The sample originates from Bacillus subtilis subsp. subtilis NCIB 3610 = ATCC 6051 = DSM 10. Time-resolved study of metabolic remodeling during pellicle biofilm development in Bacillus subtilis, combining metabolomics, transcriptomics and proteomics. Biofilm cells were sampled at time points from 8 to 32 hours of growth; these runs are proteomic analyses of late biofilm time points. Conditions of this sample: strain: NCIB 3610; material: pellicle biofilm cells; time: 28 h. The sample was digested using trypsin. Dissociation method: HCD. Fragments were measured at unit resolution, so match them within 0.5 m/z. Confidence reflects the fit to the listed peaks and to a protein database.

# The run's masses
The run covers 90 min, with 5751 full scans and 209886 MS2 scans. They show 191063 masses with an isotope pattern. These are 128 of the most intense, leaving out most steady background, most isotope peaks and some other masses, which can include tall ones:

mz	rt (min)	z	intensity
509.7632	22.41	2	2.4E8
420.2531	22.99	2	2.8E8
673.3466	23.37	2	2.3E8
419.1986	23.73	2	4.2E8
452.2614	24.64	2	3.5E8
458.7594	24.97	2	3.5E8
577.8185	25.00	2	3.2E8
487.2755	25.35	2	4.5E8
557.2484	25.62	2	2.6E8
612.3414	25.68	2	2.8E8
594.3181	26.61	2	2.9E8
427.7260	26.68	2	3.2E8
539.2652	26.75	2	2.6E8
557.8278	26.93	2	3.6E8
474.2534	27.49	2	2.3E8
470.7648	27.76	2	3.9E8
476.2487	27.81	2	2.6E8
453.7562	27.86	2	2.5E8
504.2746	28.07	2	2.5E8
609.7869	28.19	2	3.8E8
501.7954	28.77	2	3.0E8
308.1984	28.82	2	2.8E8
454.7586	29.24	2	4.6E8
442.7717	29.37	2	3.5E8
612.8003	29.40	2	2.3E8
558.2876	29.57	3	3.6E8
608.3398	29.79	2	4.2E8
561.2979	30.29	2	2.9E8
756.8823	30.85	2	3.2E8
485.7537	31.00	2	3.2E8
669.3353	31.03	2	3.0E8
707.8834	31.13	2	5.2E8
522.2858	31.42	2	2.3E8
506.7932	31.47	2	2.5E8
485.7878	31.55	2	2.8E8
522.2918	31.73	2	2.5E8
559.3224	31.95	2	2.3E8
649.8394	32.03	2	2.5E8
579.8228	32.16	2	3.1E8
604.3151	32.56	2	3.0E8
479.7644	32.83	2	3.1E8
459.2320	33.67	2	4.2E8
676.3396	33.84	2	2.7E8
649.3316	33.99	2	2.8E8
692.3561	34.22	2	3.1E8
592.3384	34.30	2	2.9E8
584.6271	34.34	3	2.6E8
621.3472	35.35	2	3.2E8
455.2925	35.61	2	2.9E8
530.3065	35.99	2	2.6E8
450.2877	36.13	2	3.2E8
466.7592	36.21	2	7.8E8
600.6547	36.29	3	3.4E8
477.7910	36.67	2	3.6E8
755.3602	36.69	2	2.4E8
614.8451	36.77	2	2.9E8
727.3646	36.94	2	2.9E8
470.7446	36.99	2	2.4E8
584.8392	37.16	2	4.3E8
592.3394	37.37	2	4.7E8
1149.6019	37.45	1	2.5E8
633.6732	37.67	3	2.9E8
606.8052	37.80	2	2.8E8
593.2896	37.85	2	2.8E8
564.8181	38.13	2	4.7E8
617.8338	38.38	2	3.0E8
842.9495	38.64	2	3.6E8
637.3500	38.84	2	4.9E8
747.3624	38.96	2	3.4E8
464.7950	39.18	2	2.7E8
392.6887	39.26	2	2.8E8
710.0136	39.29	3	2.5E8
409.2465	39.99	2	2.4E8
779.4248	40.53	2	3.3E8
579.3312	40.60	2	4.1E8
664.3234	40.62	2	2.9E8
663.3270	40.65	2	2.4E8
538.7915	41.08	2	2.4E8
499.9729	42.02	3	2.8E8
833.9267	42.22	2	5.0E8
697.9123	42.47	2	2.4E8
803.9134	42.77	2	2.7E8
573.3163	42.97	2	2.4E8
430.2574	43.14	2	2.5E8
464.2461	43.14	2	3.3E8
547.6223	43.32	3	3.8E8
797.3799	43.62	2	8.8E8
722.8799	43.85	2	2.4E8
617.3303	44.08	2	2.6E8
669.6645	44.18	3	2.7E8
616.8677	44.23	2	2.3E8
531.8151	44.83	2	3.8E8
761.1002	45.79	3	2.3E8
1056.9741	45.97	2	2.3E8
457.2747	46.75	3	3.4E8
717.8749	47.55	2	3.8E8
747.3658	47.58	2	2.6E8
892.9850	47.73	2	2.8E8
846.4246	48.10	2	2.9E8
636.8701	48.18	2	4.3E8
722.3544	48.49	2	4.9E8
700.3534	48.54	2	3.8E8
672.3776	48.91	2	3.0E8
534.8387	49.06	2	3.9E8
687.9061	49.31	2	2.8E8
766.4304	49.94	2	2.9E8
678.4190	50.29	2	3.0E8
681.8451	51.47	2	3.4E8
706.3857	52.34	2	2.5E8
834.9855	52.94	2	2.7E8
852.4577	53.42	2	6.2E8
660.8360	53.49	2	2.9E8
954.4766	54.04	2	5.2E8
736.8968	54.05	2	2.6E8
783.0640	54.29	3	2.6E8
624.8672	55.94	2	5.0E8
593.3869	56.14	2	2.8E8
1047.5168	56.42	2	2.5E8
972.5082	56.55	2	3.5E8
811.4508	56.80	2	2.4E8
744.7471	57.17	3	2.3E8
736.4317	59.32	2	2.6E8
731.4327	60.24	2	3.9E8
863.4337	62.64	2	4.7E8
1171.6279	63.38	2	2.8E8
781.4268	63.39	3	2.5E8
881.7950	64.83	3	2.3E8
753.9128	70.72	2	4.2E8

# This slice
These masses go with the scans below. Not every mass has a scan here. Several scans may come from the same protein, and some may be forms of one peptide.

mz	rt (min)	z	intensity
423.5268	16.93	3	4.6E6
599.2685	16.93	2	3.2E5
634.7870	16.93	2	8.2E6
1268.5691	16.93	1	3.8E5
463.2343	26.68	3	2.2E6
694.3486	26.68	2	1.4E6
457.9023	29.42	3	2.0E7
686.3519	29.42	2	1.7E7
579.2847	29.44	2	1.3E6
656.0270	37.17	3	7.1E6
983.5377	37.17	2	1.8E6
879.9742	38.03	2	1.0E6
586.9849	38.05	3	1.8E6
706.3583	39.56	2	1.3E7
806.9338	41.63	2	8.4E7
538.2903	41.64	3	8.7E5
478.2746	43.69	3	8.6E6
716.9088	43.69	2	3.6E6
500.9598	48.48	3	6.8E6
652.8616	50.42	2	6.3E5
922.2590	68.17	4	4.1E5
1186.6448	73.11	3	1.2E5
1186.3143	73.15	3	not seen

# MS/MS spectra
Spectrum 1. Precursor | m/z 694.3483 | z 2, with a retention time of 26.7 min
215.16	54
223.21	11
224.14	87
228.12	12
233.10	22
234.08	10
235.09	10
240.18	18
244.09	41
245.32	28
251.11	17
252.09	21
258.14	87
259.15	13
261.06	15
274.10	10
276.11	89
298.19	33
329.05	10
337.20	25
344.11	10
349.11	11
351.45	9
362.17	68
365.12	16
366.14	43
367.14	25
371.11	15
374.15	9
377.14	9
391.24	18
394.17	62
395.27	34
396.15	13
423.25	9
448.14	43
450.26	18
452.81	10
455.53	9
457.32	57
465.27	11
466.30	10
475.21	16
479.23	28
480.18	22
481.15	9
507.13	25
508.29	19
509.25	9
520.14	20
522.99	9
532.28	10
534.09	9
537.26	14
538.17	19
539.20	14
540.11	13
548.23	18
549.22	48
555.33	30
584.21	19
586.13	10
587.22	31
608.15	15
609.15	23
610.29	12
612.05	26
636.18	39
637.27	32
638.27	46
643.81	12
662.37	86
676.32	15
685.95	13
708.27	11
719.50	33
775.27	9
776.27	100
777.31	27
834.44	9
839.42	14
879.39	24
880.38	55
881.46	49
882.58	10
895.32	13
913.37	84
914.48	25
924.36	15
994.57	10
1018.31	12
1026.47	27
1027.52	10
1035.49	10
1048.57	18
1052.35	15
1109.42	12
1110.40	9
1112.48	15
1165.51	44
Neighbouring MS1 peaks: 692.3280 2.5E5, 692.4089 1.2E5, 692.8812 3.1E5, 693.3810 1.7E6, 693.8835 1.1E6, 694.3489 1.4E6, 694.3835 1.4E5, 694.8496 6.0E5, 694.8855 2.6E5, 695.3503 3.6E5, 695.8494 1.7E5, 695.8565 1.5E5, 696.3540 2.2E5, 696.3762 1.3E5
Best match: TLM[Oxidation]IHGGITGDEK (99%)
Source protein: Cystathionine gamma-lyase (mccB, O05394)
Peak annotations:
b2	215.16
y2	276.11
b3-H2O	344.11
b3	362.17
y3-NH3	374.15
y3	391.24
y4	448.14
y9²⁺	457.32
b4	475.21
y5	549.22
y11²⁺	587.22
y12²⁺	643.81
y6	662.37
b7-H2O	708.27
y7	719.50
y8	776.27
y8 13C	777.31
b8	839.42
y9	913.37
y9 13C	914.48
y10	1026.47
y10 13C	1027.52
b11	1112.48

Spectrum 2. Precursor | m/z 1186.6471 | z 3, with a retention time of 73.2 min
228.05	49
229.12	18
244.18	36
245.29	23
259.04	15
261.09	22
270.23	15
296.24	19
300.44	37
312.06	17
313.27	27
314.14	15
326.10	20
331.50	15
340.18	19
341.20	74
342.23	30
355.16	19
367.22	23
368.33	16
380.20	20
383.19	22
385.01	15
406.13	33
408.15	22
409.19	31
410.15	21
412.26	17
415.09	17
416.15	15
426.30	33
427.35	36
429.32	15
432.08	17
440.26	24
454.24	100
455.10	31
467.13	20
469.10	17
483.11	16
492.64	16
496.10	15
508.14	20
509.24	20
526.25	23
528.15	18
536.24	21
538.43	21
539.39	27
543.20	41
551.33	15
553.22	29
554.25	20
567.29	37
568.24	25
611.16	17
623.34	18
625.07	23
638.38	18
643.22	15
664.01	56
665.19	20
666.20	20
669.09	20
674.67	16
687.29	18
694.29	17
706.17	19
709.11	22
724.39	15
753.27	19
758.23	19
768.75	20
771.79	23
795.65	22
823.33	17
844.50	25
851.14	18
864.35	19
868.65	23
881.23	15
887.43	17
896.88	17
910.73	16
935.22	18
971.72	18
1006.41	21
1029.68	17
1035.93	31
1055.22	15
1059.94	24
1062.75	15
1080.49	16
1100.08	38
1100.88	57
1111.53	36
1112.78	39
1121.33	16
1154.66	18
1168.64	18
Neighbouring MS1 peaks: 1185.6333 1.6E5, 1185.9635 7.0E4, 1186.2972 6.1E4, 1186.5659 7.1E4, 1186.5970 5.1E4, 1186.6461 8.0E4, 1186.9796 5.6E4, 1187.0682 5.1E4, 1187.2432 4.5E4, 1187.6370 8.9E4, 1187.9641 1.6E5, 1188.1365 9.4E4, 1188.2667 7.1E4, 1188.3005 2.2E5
Best match: AGVLLIVDNTFNTPYFQQPLTLGADIVLHSATK via the M+1 peak (85%)
Source protein: Cystathionine gamma-lyase (mccB, O05394)
Peak annotations:
b3	228.05
b4	341.20
y4	406.13
b5	454.24
b5 13C	455.10
y5	543.20
b6	567.29
a7 or y6-H2O	638.38
b19²⁺	1059.94
y20²⁺	1100.08
y11	1111.53

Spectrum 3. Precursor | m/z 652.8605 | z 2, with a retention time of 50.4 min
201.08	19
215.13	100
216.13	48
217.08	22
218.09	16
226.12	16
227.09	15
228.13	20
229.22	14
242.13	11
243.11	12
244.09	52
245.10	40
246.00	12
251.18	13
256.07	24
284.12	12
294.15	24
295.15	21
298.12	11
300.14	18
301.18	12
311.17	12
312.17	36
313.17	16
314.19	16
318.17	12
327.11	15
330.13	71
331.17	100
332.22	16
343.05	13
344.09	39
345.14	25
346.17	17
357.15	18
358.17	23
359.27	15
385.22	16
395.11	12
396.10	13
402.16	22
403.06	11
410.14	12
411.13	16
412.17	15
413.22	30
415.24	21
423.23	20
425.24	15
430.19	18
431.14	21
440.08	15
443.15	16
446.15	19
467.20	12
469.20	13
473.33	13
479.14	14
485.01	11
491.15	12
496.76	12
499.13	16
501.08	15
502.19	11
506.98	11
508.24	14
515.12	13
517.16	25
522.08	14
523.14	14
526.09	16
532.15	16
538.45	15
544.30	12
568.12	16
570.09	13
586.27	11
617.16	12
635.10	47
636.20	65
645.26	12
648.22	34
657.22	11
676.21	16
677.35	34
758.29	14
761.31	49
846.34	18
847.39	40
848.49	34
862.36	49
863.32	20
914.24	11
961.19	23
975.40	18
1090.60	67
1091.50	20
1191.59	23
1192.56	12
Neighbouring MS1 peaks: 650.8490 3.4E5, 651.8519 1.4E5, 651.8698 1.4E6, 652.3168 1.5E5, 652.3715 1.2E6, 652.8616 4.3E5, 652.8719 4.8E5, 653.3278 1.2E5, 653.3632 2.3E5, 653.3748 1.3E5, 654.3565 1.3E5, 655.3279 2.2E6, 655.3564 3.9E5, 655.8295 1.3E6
Best match: ITDLTLMADIAK (99%)
Source protein: Cystathionine gamma-lyase (mccB, O05394)
Peak annotations:
y2-NH3	201.08
b2	215.13
b3-H2O	312.17
y3-NH3	314.19
b3	330.13
y3	331.17
a4	415.24
b4-H2O	425.24
b4	443.15
y4	446.15
y5	517.16
b5-H2O	526.09
b5	544.30
y6	648.22
b6	657.22
y7	761.31
y8	862.36
y8 13C	863.32
y9	975.40
y10	1090.60
y10 13C	1091.50
y11	1191.59
y11 13C	1192.56

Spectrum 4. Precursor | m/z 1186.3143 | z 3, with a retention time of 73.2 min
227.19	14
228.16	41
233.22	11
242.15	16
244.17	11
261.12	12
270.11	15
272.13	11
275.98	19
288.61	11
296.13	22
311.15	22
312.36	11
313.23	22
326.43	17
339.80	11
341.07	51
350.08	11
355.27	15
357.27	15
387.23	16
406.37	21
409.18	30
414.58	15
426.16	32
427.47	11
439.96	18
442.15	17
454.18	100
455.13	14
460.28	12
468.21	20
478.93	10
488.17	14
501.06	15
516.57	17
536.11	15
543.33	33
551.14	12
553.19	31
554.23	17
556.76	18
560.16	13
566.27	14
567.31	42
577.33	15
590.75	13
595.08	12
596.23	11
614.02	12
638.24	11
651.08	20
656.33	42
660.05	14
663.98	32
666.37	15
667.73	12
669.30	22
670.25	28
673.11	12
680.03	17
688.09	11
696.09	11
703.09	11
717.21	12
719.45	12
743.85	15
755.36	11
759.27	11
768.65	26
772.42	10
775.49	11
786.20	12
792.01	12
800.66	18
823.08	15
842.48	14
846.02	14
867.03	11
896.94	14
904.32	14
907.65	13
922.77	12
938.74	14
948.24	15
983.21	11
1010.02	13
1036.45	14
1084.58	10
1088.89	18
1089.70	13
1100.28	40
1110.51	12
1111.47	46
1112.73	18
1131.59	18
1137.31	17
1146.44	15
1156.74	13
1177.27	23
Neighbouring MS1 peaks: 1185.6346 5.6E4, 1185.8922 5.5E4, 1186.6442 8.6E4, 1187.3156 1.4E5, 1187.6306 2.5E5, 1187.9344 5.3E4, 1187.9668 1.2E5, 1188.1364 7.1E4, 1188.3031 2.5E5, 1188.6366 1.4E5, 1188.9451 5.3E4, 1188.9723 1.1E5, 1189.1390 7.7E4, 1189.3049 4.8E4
Best match: AGVLLIVDNTFNTPYFQQPLTLGADIVLHSATK (90%)
Source protein: Cystathionine gamma-lyase (mccB, O05394)
Peak annotations:
b3	228.16
b4	341.07
y4	406.37
b5	454.18
b5 13C	455.13
y5	543.33
b6	567.31
y6	656.33
b7	666.37
y7	755.36
y20²⁺	1100.28
y11	1111.47

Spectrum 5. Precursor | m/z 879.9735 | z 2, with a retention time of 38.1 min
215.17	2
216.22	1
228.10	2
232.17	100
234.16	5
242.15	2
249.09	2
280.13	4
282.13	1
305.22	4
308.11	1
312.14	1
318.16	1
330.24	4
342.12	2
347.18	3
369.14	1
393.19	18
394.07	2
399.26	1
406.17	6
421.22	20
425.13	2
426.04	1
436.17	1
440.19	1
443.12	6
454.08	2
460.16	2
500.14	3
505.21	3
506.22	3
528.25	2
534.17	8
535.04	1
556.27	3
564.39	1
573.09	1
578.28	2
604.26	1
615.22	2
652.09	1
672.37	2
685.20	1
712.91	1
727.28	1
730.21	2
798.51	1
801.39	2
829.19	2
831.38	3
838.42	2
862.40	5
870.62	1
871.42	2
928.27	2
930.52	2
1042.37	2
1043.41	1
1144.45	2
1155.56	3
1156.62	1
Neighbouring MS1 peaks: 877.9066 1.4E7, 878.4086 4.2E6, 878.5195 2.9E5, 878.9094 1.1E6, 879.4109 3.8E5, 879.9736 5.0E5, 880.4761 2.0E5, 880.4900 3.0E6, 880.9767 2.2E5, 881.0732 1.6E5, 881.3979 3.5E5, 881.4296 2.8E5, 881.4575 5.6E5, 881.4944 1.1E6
Best match: YLGGHSDVVGGLVVTASK (99%)
Source protein: Cystathionine gamma-lyase (mccB, O05394)
Peak annotations:
y2	234.16
y3	305.22
y4	406.17
a5	500.14
y5	505.21
b8	829.19
y9	831.38
y10	930.52
b12	1155.56
b12 13C	1156.62

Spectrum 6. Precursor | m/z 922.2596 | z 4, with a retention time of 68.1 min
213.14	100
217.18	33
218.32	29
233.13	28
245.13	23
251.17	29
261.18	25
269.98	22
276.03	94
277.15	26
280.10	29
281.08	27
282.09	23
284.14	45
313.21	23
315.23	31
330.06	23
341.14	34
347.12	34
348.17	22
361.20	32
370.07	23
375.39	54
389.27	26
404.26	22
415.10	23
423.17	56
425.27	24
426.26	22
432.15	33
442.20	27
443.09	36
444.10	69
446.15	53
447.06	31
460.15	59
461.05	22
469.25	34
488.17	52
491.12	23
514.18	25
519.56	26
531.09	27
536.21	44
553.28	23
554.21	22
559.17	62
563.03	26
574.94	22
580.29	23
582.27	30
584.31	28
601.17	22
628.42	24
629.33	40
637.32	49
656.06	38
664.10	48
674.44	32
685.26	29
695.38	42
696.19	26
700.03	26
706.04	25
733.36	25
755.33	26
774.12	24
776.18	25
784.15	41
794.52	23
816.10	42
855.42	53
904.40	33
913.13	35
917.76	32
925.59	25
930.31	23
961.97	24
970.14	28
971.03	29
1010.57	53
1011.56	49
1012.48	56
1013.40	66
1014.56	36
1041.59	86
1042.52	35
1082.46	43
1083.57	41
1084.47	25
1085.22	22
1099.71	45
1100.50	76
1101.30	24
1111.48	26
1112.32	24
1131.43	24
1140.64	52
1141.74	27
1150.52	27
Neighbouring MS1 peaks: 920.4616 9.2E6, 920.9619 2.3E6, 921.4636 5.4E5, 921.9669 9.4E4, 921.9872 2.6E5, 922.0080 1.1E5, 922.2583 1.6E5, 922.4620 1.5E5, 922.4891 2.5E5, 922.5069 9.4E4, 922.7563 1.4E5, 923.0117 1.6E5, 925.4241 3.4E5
Best match: unassigned

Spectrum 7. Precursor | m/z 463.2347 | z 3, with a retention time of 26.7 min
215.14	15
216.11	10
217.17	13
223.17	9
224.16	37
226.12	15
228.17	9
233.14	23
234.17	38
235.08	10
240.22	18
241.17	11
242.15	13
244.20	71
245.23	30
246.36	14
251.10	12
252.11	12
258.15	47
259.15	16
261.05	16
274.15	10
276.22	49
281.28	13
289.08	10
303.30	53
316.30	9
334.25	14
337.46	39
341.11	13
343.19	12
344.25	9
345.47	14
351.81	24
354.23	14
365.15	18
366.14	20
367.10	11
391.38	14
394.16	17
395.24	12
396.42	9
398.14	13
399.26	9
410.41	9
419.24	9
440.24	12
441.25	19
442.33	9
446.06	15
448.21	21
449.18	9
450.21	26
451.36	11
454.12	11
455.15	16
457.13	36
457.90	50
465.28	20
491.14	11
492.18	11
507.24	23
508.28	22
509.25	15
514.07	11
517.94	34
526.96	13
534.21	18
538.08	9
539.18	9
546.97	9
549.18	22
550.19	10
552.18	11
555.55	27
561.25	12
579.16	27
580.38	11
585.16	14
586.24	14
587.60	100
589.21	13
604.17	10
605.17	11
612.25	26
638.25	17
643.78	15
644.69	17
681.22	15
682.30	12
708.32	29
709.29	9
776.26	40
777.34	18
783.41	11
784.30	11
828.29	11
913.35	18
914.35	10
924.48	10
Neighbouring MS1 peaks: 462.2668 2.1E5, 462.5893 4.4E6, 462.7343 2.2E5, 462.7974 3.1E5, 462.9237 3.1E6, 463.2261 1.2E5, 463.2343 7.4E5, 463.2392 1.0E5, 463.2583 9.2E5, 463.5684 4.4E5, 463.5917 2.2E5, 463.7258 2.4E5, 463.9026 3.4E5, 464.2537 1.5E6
Same neutral mass as scan 1, in a different charge state and at about the same time. Shared peaks include scan 1's b2, y2, y4, y5, y8, y9, y11²⁺ and y12²⁺.
Best match: TLM[Oxidation]IHGGITGDEK (99%)
Source protein: Cystathionine gamma-lyase (mccB, O05394)
Peak annotations:
b2	215.14
y2	276.22
y4	448.21
y4 13C	449.18
y5	549.18
y5 13C	550.19
y11²⁺	587.60
b5	612.25
y12²⁺	643.78
y8	776.26
y8 13C	777.34
y9	913.35
y9 13C	914.35

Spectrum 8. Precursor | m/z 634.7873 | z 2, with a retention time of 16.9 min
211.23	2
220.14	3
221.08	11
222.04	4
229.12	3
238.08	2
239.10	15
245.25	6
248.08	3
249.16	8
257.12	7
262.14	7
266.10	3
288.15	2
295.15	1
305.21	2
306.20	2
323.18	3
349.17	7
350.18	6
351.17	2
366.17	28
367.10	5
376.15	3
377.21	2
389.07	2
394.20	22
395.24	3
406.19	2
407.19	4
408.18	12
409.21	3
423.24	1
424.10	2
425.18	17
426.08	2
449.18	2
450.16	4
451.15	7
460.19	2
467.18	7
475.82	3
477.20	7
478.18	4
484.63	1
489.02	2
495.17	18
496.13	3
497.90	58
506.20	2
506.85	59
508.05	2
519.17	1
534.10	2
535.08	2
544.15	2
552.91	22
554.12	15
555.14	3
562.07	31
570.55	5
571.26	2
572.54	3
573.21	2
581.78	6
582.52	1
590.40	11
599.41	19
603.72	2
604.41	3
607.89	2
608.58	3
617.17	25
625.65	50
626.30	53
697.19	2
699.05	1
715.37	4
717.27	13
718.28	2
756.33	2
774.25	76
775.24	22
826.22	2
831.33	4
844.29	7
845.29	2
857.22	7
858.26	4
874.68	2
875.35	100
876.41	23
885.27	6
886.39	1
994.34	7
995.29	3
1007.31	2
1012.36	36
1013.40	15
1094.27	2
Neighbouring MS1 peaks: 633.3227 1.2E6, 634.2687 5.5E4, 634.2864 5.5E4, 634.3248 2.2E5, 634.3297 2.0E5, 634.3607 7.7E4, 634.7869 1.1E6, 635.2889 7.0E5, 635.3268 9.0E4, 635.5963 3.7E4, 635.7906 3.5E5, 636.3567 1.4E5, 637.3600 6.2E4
Best match: AGQHTGYEYSR (99%)
Source protein: Cystathionine gamma-lyase (mccB, O05394)
Peak annotations:
a3	229.12
b3-H2O	239.10
b3	257.12
y2	262.14
a4	366.17
b4-H2O	376.15
b4	394.20
b4 13C	395.24
y3-H2O	407.19
y3-NH3	408.18
y3-NH3 13C	409.21
y3	425.18
y3 13C	426.08
a5	467.18
b5-H2O	477.20
b5	495.17
b5 13C	496.13
y8-H2O²⁺	497.90
y8²⁺	506.85
b6-H2O	534.10
y10-H2O²⁺	590.40
y10²⁺	599.41
parent-H2O²⁺	625.65
b7	715.37
y5	717.27
y5 13C	718.28
y6	774.25
y6 13C	775.24
b8	844.29
b8 13C	845.29
y7	875.35
y7 13C	876.41
y8-H2O	994.34
b9	1007.31
y8	1012.36
y8 13C	1013.40

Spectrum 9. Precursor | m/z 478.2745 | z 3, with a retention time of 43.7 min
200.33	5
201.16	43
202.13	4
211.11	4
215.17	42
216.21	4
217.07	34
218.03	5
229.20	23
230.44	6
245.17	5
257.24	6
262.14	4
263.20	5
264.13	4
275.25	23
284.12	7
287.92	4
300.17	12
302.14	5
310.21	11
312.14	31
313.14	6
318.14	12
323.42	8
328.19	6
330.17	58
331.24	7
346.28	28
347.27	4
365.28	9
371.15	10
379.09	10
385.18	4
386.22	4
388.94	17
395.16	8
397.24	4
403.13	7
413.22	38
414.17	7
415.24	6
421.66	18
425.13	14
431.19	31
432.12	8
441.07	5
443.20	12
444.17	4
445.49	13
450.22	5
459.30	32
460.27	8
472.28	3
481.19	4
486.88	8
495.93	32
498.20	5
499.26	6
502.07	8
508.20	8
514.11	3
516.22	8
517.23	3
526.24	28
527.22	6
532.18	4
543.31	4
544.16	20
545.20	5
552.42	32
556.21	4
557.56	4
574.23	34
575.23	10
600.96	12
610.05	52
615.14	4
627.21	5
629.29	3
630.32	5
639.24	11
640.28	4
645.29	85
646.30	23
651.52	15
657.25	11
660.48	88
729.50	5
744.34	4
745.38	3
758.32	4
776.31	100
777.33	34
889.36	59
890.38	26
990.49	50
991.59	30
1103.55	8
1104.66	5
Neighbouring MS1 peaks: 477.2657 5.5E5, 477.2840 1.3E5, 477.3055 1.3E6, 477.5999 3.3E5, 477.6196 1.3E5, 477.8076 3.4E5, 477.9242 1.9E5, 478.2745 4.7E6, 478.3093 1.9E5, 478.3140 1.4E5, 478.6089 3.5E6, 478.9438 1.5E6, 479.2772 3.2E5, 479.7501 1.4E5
Against scan 3, the neutral mass is about 128.10 Da heavier. The peaks in common include that scan's b2, b3, b4 and b6. Shifted by that mass: scan 3's y3 to 459.30 (y4 here), y4 to 574.23 (y5 here), y5 to 645.29 (y6 here), y6 to 776.31 (y7 here), y7 to 889.36 (y8 here).
Best match: ITDLTLMADIAKK (99%)
Source protein: Cystathionine gamma-lyase (mccB, O05394)
Peak annotations:
b2	215.17
y2	275.25
a3	302.14
b3-H2O	312.14
b3	330.17
y3	346.28
y7²⁺	388.94
b7²⁺	395.16
b4-H2O	425.13
b4	443.20
b4 13C	444.17
y8²⁺	445.49
y4	459.30
y4 13C	460.27
y9²⁺	495.93
b5-H2O	526.24
b5-H2O 13C	527.22
b5 or b10²⁺	544.16
y10²⁺	552.42
y5	574.23
y5 13C	575.23
y11-H2O²⁺	600.96
y11²⁺	610.05
b6-H2O	639.24
b6-H2O 13C	640.28
y6	645.29
y6 13C	646.30
y12-H2O²⁺	651.52
b6	657.25
y12²⁺	660.48
y7	776.31
y7 13C	777.33
y8	889.36
y8 13C	890.38
y9	990.49
y9 13C	991.59
y10	1103.55
y10 13C	1104.66

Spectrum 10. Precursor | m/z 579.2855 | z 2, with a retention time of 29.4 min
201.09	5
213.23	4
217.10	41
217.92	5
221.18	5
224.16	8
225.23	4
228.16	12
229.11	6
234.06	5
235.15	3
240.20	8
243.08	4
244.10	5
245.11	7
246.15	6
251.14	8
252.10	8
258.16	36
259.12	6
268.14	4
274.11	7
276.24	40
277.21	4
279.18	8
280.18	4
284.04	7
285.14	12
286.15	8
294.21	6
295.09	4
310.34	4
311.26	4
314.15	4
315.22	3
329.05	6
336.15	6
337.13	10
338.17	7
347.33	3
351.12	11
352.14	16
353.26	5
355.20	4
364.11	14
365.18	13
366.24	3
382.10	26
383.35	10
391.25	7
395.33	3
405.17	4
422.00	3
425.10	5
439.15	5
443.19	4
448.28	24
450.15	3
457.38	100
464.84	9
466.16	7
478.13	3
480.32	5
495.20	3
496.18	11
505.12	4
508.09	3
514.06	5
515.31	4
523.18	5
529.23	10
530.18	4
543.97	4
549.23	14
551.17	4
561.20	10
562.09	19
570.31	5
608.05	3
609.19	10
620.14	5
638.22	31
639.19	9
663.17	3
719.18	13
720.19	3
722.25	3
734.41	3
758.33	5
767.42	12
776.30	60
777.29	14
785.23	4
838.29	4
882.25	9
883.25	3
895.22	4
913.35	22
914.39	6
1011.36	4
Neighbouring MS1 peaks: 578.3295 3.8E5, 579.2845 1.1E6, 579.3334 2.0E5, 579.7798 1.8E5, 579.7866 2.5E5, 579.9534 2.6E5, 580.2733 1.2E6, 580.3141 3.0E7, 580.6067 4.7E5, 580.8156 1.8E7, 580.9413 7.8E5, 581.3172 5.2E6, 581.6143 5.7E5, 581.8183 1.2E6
Against scan 1, the neutral mass is about 230.13 Da lighter. Recurring here: that scan's y2, y3, y5, y7, y8, y9 and y9²⁺. Moved by the same mass: scan 1's b4 to 245.11 (b2 here), b8 to 609.19 (b6 here), b11 to 882.25 (b9 here).
Best match: MIHGGITGDEK (99%)
Source protein: Cystathionine gamma-lyase (mccB, O05394)
Peak annotations:
a2	217.10
b2	245.11
y2	276.24
b3-H2O	364.11
b3	382.10
y3	391.25
b4	439.15
y4 or y9-H2O²⁺	448.28
y9²⁺	457.38
b5-H2O	478.13
b5	496.18
y5	549.23
b6	609.19
y7	719.18
y7 13C	720.19
y8-H2O	758.33
b8	767.42
y8	776.30
y8 13C	777.29
b9	882.25
b9 13C	883.25
y9	913.35
y9 13C	914.39
b10	1011.36

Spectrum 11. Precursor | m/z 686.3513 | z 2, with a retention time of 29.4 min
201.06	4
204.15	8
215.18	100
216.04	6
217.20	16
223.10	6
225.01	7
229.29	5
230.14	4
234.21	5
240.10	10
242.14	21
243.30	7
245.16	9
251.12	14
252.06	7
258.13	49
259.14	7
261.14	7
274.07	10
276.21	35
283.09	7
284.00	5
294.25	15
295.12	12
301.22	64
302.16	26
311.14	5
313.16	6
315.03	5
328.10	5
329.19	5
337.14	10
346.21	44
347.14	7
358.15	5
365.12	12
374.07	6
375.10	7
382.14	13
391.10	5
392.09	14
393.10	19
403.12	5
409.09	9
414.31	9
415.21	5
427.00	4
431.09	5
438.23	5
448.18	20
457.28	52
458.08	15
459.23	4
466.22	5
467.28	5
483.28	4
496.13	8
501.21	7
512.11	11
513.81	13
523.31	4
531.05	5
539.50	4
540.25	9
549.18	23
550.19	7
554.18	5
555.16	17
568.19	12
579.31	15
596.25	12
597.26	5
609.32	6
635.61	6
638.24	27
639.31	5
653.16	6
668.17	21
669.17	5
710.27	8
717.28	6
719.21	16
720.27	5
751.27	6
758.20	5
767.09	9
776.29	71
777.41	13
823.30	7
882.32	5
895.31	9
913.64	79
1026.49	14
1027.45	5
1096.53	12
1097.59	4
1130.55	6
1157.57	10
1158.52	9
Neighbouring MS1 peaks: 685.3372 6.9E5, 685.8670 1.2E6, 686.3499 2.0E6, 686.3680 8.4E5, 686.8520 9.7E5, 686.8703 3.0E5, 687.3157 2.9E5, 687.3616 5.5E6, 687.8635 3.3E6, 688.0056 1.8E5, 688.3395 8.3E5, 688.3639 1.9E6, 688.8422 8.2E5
Against scan 1, the neutral mass is about 15.99 Da lighter. Recurring here: that scan's y3, y4, y5, y7, y8, y9, y9²⁺ and y10. Shifted by that mass: scan 1's b3 to 346.21, b8 to 823.30, b11 to 1096.53.
Best match: TLMIHGGITGDEK (99%)
Source protein: Cystathionine gamma-lyase (mccB, O05394)
Peak annotations:
b2	215.18
y2-H2O	258.13
y2	276.21
b3-H2O	328.10
b3	346.21
y3-NH3	374.07
y3	391.10
y4	448.18
y9²⁺	457.28
y10²⁺	513.81
y5	549.18
y5 13C	550.19
a5	568.19
y11²⁺ or b5-NH3	579.31
b5	596.25
b5 13C	597.26
b7	710.27
y7	719.21
y7 13C	720.27
y8	776.29
y8 13C	777.41
b8	823.30
y9-H2O	895.31
y9	913.64
y10	1026.49
y10 13C	1027.45
b11	1096.53
b11 13C	1097.59
y11	1157.57

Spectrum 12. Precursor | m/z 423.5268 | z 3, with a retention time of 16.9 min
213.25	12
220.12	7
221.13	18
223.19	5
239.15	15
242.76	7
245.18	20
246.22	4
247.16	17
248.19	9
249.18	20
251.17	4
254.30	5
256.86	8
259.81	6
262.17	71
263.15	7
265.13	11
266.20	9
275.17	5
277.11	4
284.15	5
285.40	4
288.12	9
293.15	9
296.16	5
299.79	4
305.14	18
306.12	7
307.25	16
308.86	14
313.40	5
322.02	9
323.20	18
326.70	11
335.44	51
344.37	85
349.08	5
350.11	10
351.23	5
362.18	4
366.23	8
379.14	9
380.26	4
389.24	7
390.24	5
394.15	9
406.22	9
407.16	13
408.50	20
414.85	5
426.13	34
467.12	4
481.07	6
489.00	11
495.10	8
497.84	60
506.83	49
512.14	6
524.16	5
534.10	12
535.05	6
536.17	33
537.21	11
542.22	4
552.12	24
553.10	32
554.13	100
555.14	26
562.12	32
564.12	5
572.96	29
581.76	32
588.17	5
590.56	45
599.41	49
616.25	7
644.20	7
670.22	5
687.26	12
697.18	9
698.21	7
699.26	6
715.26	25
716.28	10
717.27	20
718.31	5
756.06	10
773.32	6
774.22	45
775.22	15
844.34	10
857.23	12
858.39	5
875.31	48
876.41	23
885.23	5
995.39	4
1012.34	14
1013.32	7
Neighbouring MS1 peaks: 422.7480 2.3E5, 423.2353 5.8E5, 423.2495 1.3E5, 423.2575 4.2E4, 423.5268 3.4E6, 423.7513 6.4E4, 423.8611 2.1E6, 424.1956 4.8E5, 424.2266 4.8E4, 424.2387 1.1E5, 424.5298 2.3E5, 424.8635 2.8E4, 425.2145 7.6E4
Same neutral mass as scan 8, at another charge and at about the same time. Recurring here: scan 8's b8, y2, y5, y6, y7, y8, y8²⁺ and y10²⁺.
Best match: AGQHTGYEYSR (99%)
Source protein: Cystathionine gamma-lyase (mccB, O05394)
Peak annotations:
y3²⁺	213.25
b5-H2O²⁺ or b3-H2O	239.15
y2	262.17
b4	394.15
y3-H2O	407.16
y8²⁺	506.83
b6	552.12
y4	554.13
y4 13C	555.14
y10²⁺	599.41
b7	715.26
b7 13C	716.28
y5	717.27
y5 13C	718.31
y6	774.22
y6 13C	775.22
b8	844.34
y7	875.31
y7 13C	876.41
y8	1012.34
y8 13C	1013.32

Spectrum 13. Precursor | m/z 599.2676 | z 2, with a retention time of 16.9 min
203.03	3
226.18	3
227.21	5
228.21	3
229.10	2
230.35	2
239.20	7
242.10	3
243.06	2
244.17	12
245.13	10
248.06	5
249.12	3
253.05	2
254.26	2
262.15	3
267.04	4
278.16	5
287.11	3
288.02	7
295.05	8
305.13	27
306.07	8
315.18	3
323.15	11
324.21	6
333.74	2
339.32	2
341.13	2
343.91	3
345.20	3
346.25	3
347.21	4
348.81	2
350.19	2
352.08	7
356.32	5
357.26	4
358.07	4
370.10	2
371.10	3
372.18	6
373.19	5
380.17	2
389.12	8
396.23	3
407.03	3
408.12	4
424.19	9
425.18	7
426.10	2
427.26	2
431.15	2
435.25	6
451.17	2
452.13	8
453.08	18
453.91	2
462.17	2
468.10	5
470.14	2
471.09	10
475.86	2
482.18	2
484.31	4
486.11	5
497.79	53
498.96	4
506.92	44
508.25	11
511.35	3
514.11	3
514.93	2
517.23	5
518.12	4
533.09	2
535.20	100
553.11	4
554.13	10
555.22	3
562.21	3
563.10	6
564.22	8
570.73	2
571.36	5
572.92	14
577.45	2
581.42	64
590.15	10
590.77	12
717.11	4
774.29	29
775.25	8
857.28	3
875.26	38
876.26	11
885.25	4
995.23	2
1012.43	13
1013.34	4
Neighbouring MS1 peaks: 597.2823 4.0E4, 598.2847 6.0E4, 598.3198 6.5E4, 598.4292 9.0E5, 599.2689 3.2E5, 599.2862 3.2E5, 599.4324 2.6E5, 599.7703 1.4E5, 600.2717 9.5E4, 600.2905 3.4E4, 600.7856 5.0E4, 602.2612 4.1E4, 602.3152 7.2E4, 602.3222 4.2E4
Against scan 12, this peptide measures about 71.04 Da lighter. The two peak together, so the shorter may have broken off the longer in the ion source. Recurring here: scan 12's y2, y4, y6, y7, y8 and y8²⁺. Shifted by that mass: scan 12's b4 to 323.15 (b3 here).
Best match: GQHTGYEYSR (99%)
Source protein: Cystathionine gamma-lyase (mccB, O05394)
Peak annotations:
y2-H2O	244.17
y2	262.15
a3	295.05
b3-H2O	305.13
b3	323.15
a4	396.23
y3-NH3	408.12
b4	424.19
y3	425.18
y3 13C	426.10
y8-H2O²⁺	497.79
y8²⁺	506.92
y4	554.13
y4 13C	555.22
parent-H2O²⁺	590.15
y6	774.29
y6 13C	775.25
y7	875.26
y7 13C	876.26
y8	1012.43
y8 13C	1013.34

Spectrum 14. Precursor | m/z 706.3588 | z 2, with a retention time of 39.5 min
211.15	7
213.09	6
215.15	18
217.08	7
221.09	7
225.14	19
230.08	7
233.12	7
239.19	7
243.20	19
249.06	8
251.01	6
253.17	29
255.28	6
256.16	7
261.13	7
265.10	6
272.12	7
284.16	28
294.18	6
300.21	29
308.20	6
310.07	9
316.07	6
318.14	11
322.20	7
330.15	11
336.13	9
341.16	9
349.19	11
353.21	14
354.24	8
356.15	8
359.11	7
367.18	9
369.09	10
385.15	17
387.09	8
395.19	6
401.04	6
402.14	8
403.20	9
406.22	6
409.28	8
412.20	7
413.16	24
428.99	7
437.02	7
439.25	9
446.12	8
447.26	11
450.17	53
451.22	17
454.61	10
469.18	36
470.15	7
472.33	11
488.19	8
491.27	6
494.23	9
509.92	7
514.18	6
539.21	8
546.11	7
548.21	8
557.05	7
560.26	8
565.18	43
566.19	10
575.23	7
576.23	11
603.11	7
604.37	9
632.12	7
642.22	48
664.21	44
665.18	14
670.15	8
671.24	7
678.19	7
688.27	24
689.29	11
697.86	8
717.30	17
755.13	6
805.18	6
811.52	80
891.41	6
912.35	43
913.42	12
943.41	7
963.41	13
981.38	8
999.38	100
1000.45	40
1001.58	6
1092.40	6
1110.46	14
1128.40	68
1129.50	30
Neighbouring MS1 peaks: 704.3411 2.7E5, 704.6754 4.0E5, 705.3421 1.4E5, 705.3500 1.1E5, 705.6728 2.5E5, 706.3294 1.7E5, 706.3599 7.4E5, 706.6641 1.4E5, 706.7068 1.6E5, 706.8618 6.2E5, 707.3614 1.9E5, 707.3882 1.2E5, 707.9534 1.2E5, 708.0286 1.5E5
Best match: LGIESTFVDTSSR (99%)
Source protein: Cystathionine gamma-lyase (mccB, O05394)
Peak annotations:
a3	256.16
b3	284.16
y3	349.19
a4	385.15
b4-H2O	395.19
y7²⁺	406.22
b4	413.16
y4	450.17
y4 13C	451.22
y5-NH3	548.21
y5	565.18
y5 13C	566.19
y6	664.21
y6 13C	665.18
y7	811.52
y8	912.35
y8 13C	913.42
y9-H2O	981.38
y9	999.38
y9 13C	1000.45
y10-H2O	1110.46
y10	1128.40
y10 13C	1129.50

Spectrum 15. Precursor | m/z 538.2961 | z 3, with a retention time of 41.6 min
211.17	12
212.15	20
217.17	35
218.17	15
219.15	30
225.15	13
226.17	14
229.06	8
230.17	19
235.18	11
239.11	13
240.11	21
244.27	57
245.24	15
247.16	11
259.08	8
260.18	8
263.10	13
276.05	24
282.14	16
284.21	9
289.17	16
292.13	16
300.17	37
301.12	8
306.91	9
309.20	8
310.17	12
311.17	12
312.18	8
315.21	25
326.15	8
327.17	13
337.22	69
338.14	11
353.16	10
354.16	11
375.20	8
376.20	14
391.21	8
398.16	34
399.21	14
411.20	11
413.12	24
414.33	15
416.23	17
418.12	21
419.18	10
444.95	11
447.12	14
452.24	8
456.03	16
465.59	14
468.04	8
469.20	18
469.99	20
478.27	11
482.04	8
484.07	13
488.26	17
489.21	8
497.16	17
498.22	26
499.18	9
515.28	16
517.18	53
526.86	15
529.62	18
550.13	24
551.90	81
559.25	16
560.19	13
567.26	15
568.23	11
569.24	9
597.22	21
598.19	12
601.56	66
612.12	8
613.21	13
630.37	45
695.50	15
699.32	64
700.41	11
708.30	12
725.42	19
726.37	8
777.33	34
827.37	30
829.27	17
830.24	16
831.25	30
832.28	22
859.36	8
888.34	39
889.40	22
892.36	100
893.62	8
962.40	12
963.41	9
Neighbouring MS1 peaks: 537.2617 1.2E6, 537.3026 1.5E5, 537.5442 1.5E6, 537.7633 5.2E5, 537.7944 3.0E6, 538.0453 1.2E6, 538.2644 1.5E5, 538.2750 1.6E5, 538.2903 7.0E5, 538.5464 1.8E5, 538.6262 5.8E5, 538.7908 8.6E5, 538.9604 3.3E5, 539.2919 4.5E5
Best match: TGAVSVPIYQVSTYK (90%)
Source protein: Cystathionine gamma-lyase (mccB, O05394)
Peak annotations:
b3	230.17
y2	310.17
b5-H2O	398.16
y3	411.20
b5	416.23
y7²⁺ or b9²⁺	444.95
y4	498.22
y4 13C	499.18
b6	515.28
y5	597.22
b12²⁺	601.56
b7	612.12
b8 or y6	725.42
y7 or b9	888.34

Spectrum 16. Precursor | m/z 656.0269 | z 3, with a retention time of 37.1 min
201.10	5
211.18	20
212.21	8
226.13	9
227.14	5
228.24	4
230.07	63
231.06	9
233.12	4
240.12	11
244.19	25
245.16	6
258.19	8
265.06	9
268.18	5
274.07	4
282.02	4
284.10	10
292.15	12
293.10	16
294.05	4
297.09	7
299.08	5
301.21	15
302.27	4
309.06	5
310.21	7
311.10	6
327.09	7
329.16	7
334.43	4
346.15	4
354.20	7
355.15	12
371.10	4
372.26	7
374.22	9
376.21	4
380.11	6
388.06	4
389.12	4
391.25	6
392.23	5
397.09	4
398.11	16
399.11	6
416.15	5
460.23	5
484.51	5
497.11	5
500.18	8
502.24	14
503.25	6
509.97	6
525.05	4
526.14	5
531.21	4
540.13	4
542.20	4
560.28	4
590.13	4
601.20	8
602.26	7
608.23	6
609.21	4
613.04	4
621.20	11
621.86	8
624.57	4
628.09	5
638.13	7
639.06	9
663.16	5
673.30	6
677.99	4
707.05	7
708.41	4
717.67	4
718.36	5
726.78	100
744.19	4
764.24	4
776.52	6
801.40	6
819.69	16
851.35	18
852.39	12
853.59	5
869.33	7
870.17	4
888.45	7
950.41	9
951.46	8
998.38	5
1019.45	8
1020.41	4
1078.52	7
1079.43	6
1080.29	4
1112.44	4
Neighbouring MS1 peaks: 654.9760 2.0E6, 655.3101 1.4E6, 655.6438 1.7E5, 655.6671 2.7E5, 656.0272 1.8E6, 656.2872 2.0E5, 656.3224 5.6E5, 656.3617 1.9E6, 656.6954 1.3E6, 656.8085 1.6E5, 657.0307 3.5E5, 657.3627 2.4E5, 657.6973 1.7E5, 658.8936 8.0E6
Relative to scan 15, this peptide measures about 353.19 Da heavier. The peaks in common include that scan's b3 and b5. Moved by the same mass: that scan's y4 to 851.35 (y7 here), y5 to 950.41 (y8 here).
Best match: TGAVSVPIYQVSTYKQPK (99%)
Source protein: Cystathionine gamma-lyase (mccB, O05394)
Peak annotations:
y2-H2O	226.13
b3	230.07
y2	244.19
a4	301.21
b4	329.16
y3-NH3	355.15
y3	372.26
b5-H2O	398.11
b5-H2O 13C	399.11
b5	416.15
y4	500.18
y10²⁺	621.20
y12²⁺	726.78
y14²⁺	819.69
y7	851.35
y7 13C	852.39
b9	888.45
y8	950.41
y9	1078.52
y9 13C	1079.43

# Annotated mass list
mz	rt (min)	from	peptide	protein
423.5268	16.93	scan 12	AGQHTGYEYSR	mccB
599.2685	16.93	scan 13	GQHTGYEYSR	mccB
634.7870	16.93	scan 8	AGQHTGYEYSR	mccB
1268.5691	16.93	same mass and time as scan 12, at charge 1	AGQHTGYEYSR	mccB
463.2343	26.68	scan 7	TLM[Oxidation]IHGGITGDEK	mccB
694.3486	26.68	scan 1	TLM[Oxidation]IHGGITGDEK	mccB
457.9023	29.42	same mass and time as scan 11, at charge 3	TLMIHGGITGDEK	mccB
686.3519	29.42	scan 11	TLMIHGGITGDEK	mccB
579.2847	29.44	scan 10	MIHGGITGDEK	mccB
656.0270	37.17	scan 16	TGAVSVPIYQVSTYKQPK	mccB
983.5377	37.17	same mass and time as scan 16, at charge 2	TGAVSVPIYQVSTYKQPK	mccB
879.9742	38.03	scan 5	YLGGHSDVVGGLVVTASK	mccB
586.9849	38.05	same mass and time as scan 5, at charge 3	YLGGHSDVVGGLVVTASK	mccB
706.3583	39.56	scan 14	LGIESTFVDTSSR	mccB
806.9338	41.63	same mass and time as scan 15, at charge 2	TGAVSVPIYQVSTYK	mccB
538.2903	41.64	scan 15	TGAVSVPIYQVSTYK	mccB
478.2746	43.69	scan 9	ITDLTLMADIAKK	mccB
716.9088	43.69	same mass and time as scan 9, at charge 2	ITDLTLMADIAKK	mccB
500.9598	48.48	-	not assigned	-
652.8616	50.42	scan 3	ITDLTLMADIAK	mccB
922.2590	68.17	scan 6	not assigned	-
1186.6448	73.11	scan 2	AGVLLIVDNTFNTPYFQQPLTLGADIVLHSATK via the M+1 peak	mccB
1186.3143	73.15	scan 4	AGVLLIVDNTFNTPYFQQPLTLGADIVLHSATK	mccB

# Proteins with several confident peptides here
- Scans 1, 2, 3, 4, 5, 7, 8, 9, 10, 11, 12, 13, 14, 15 and 16: 11 peptides of Cystathionine gamma-lyase (mccB, O05394). These scans cover residues 5-46, 112-124 and 150-213 of its 379 residues.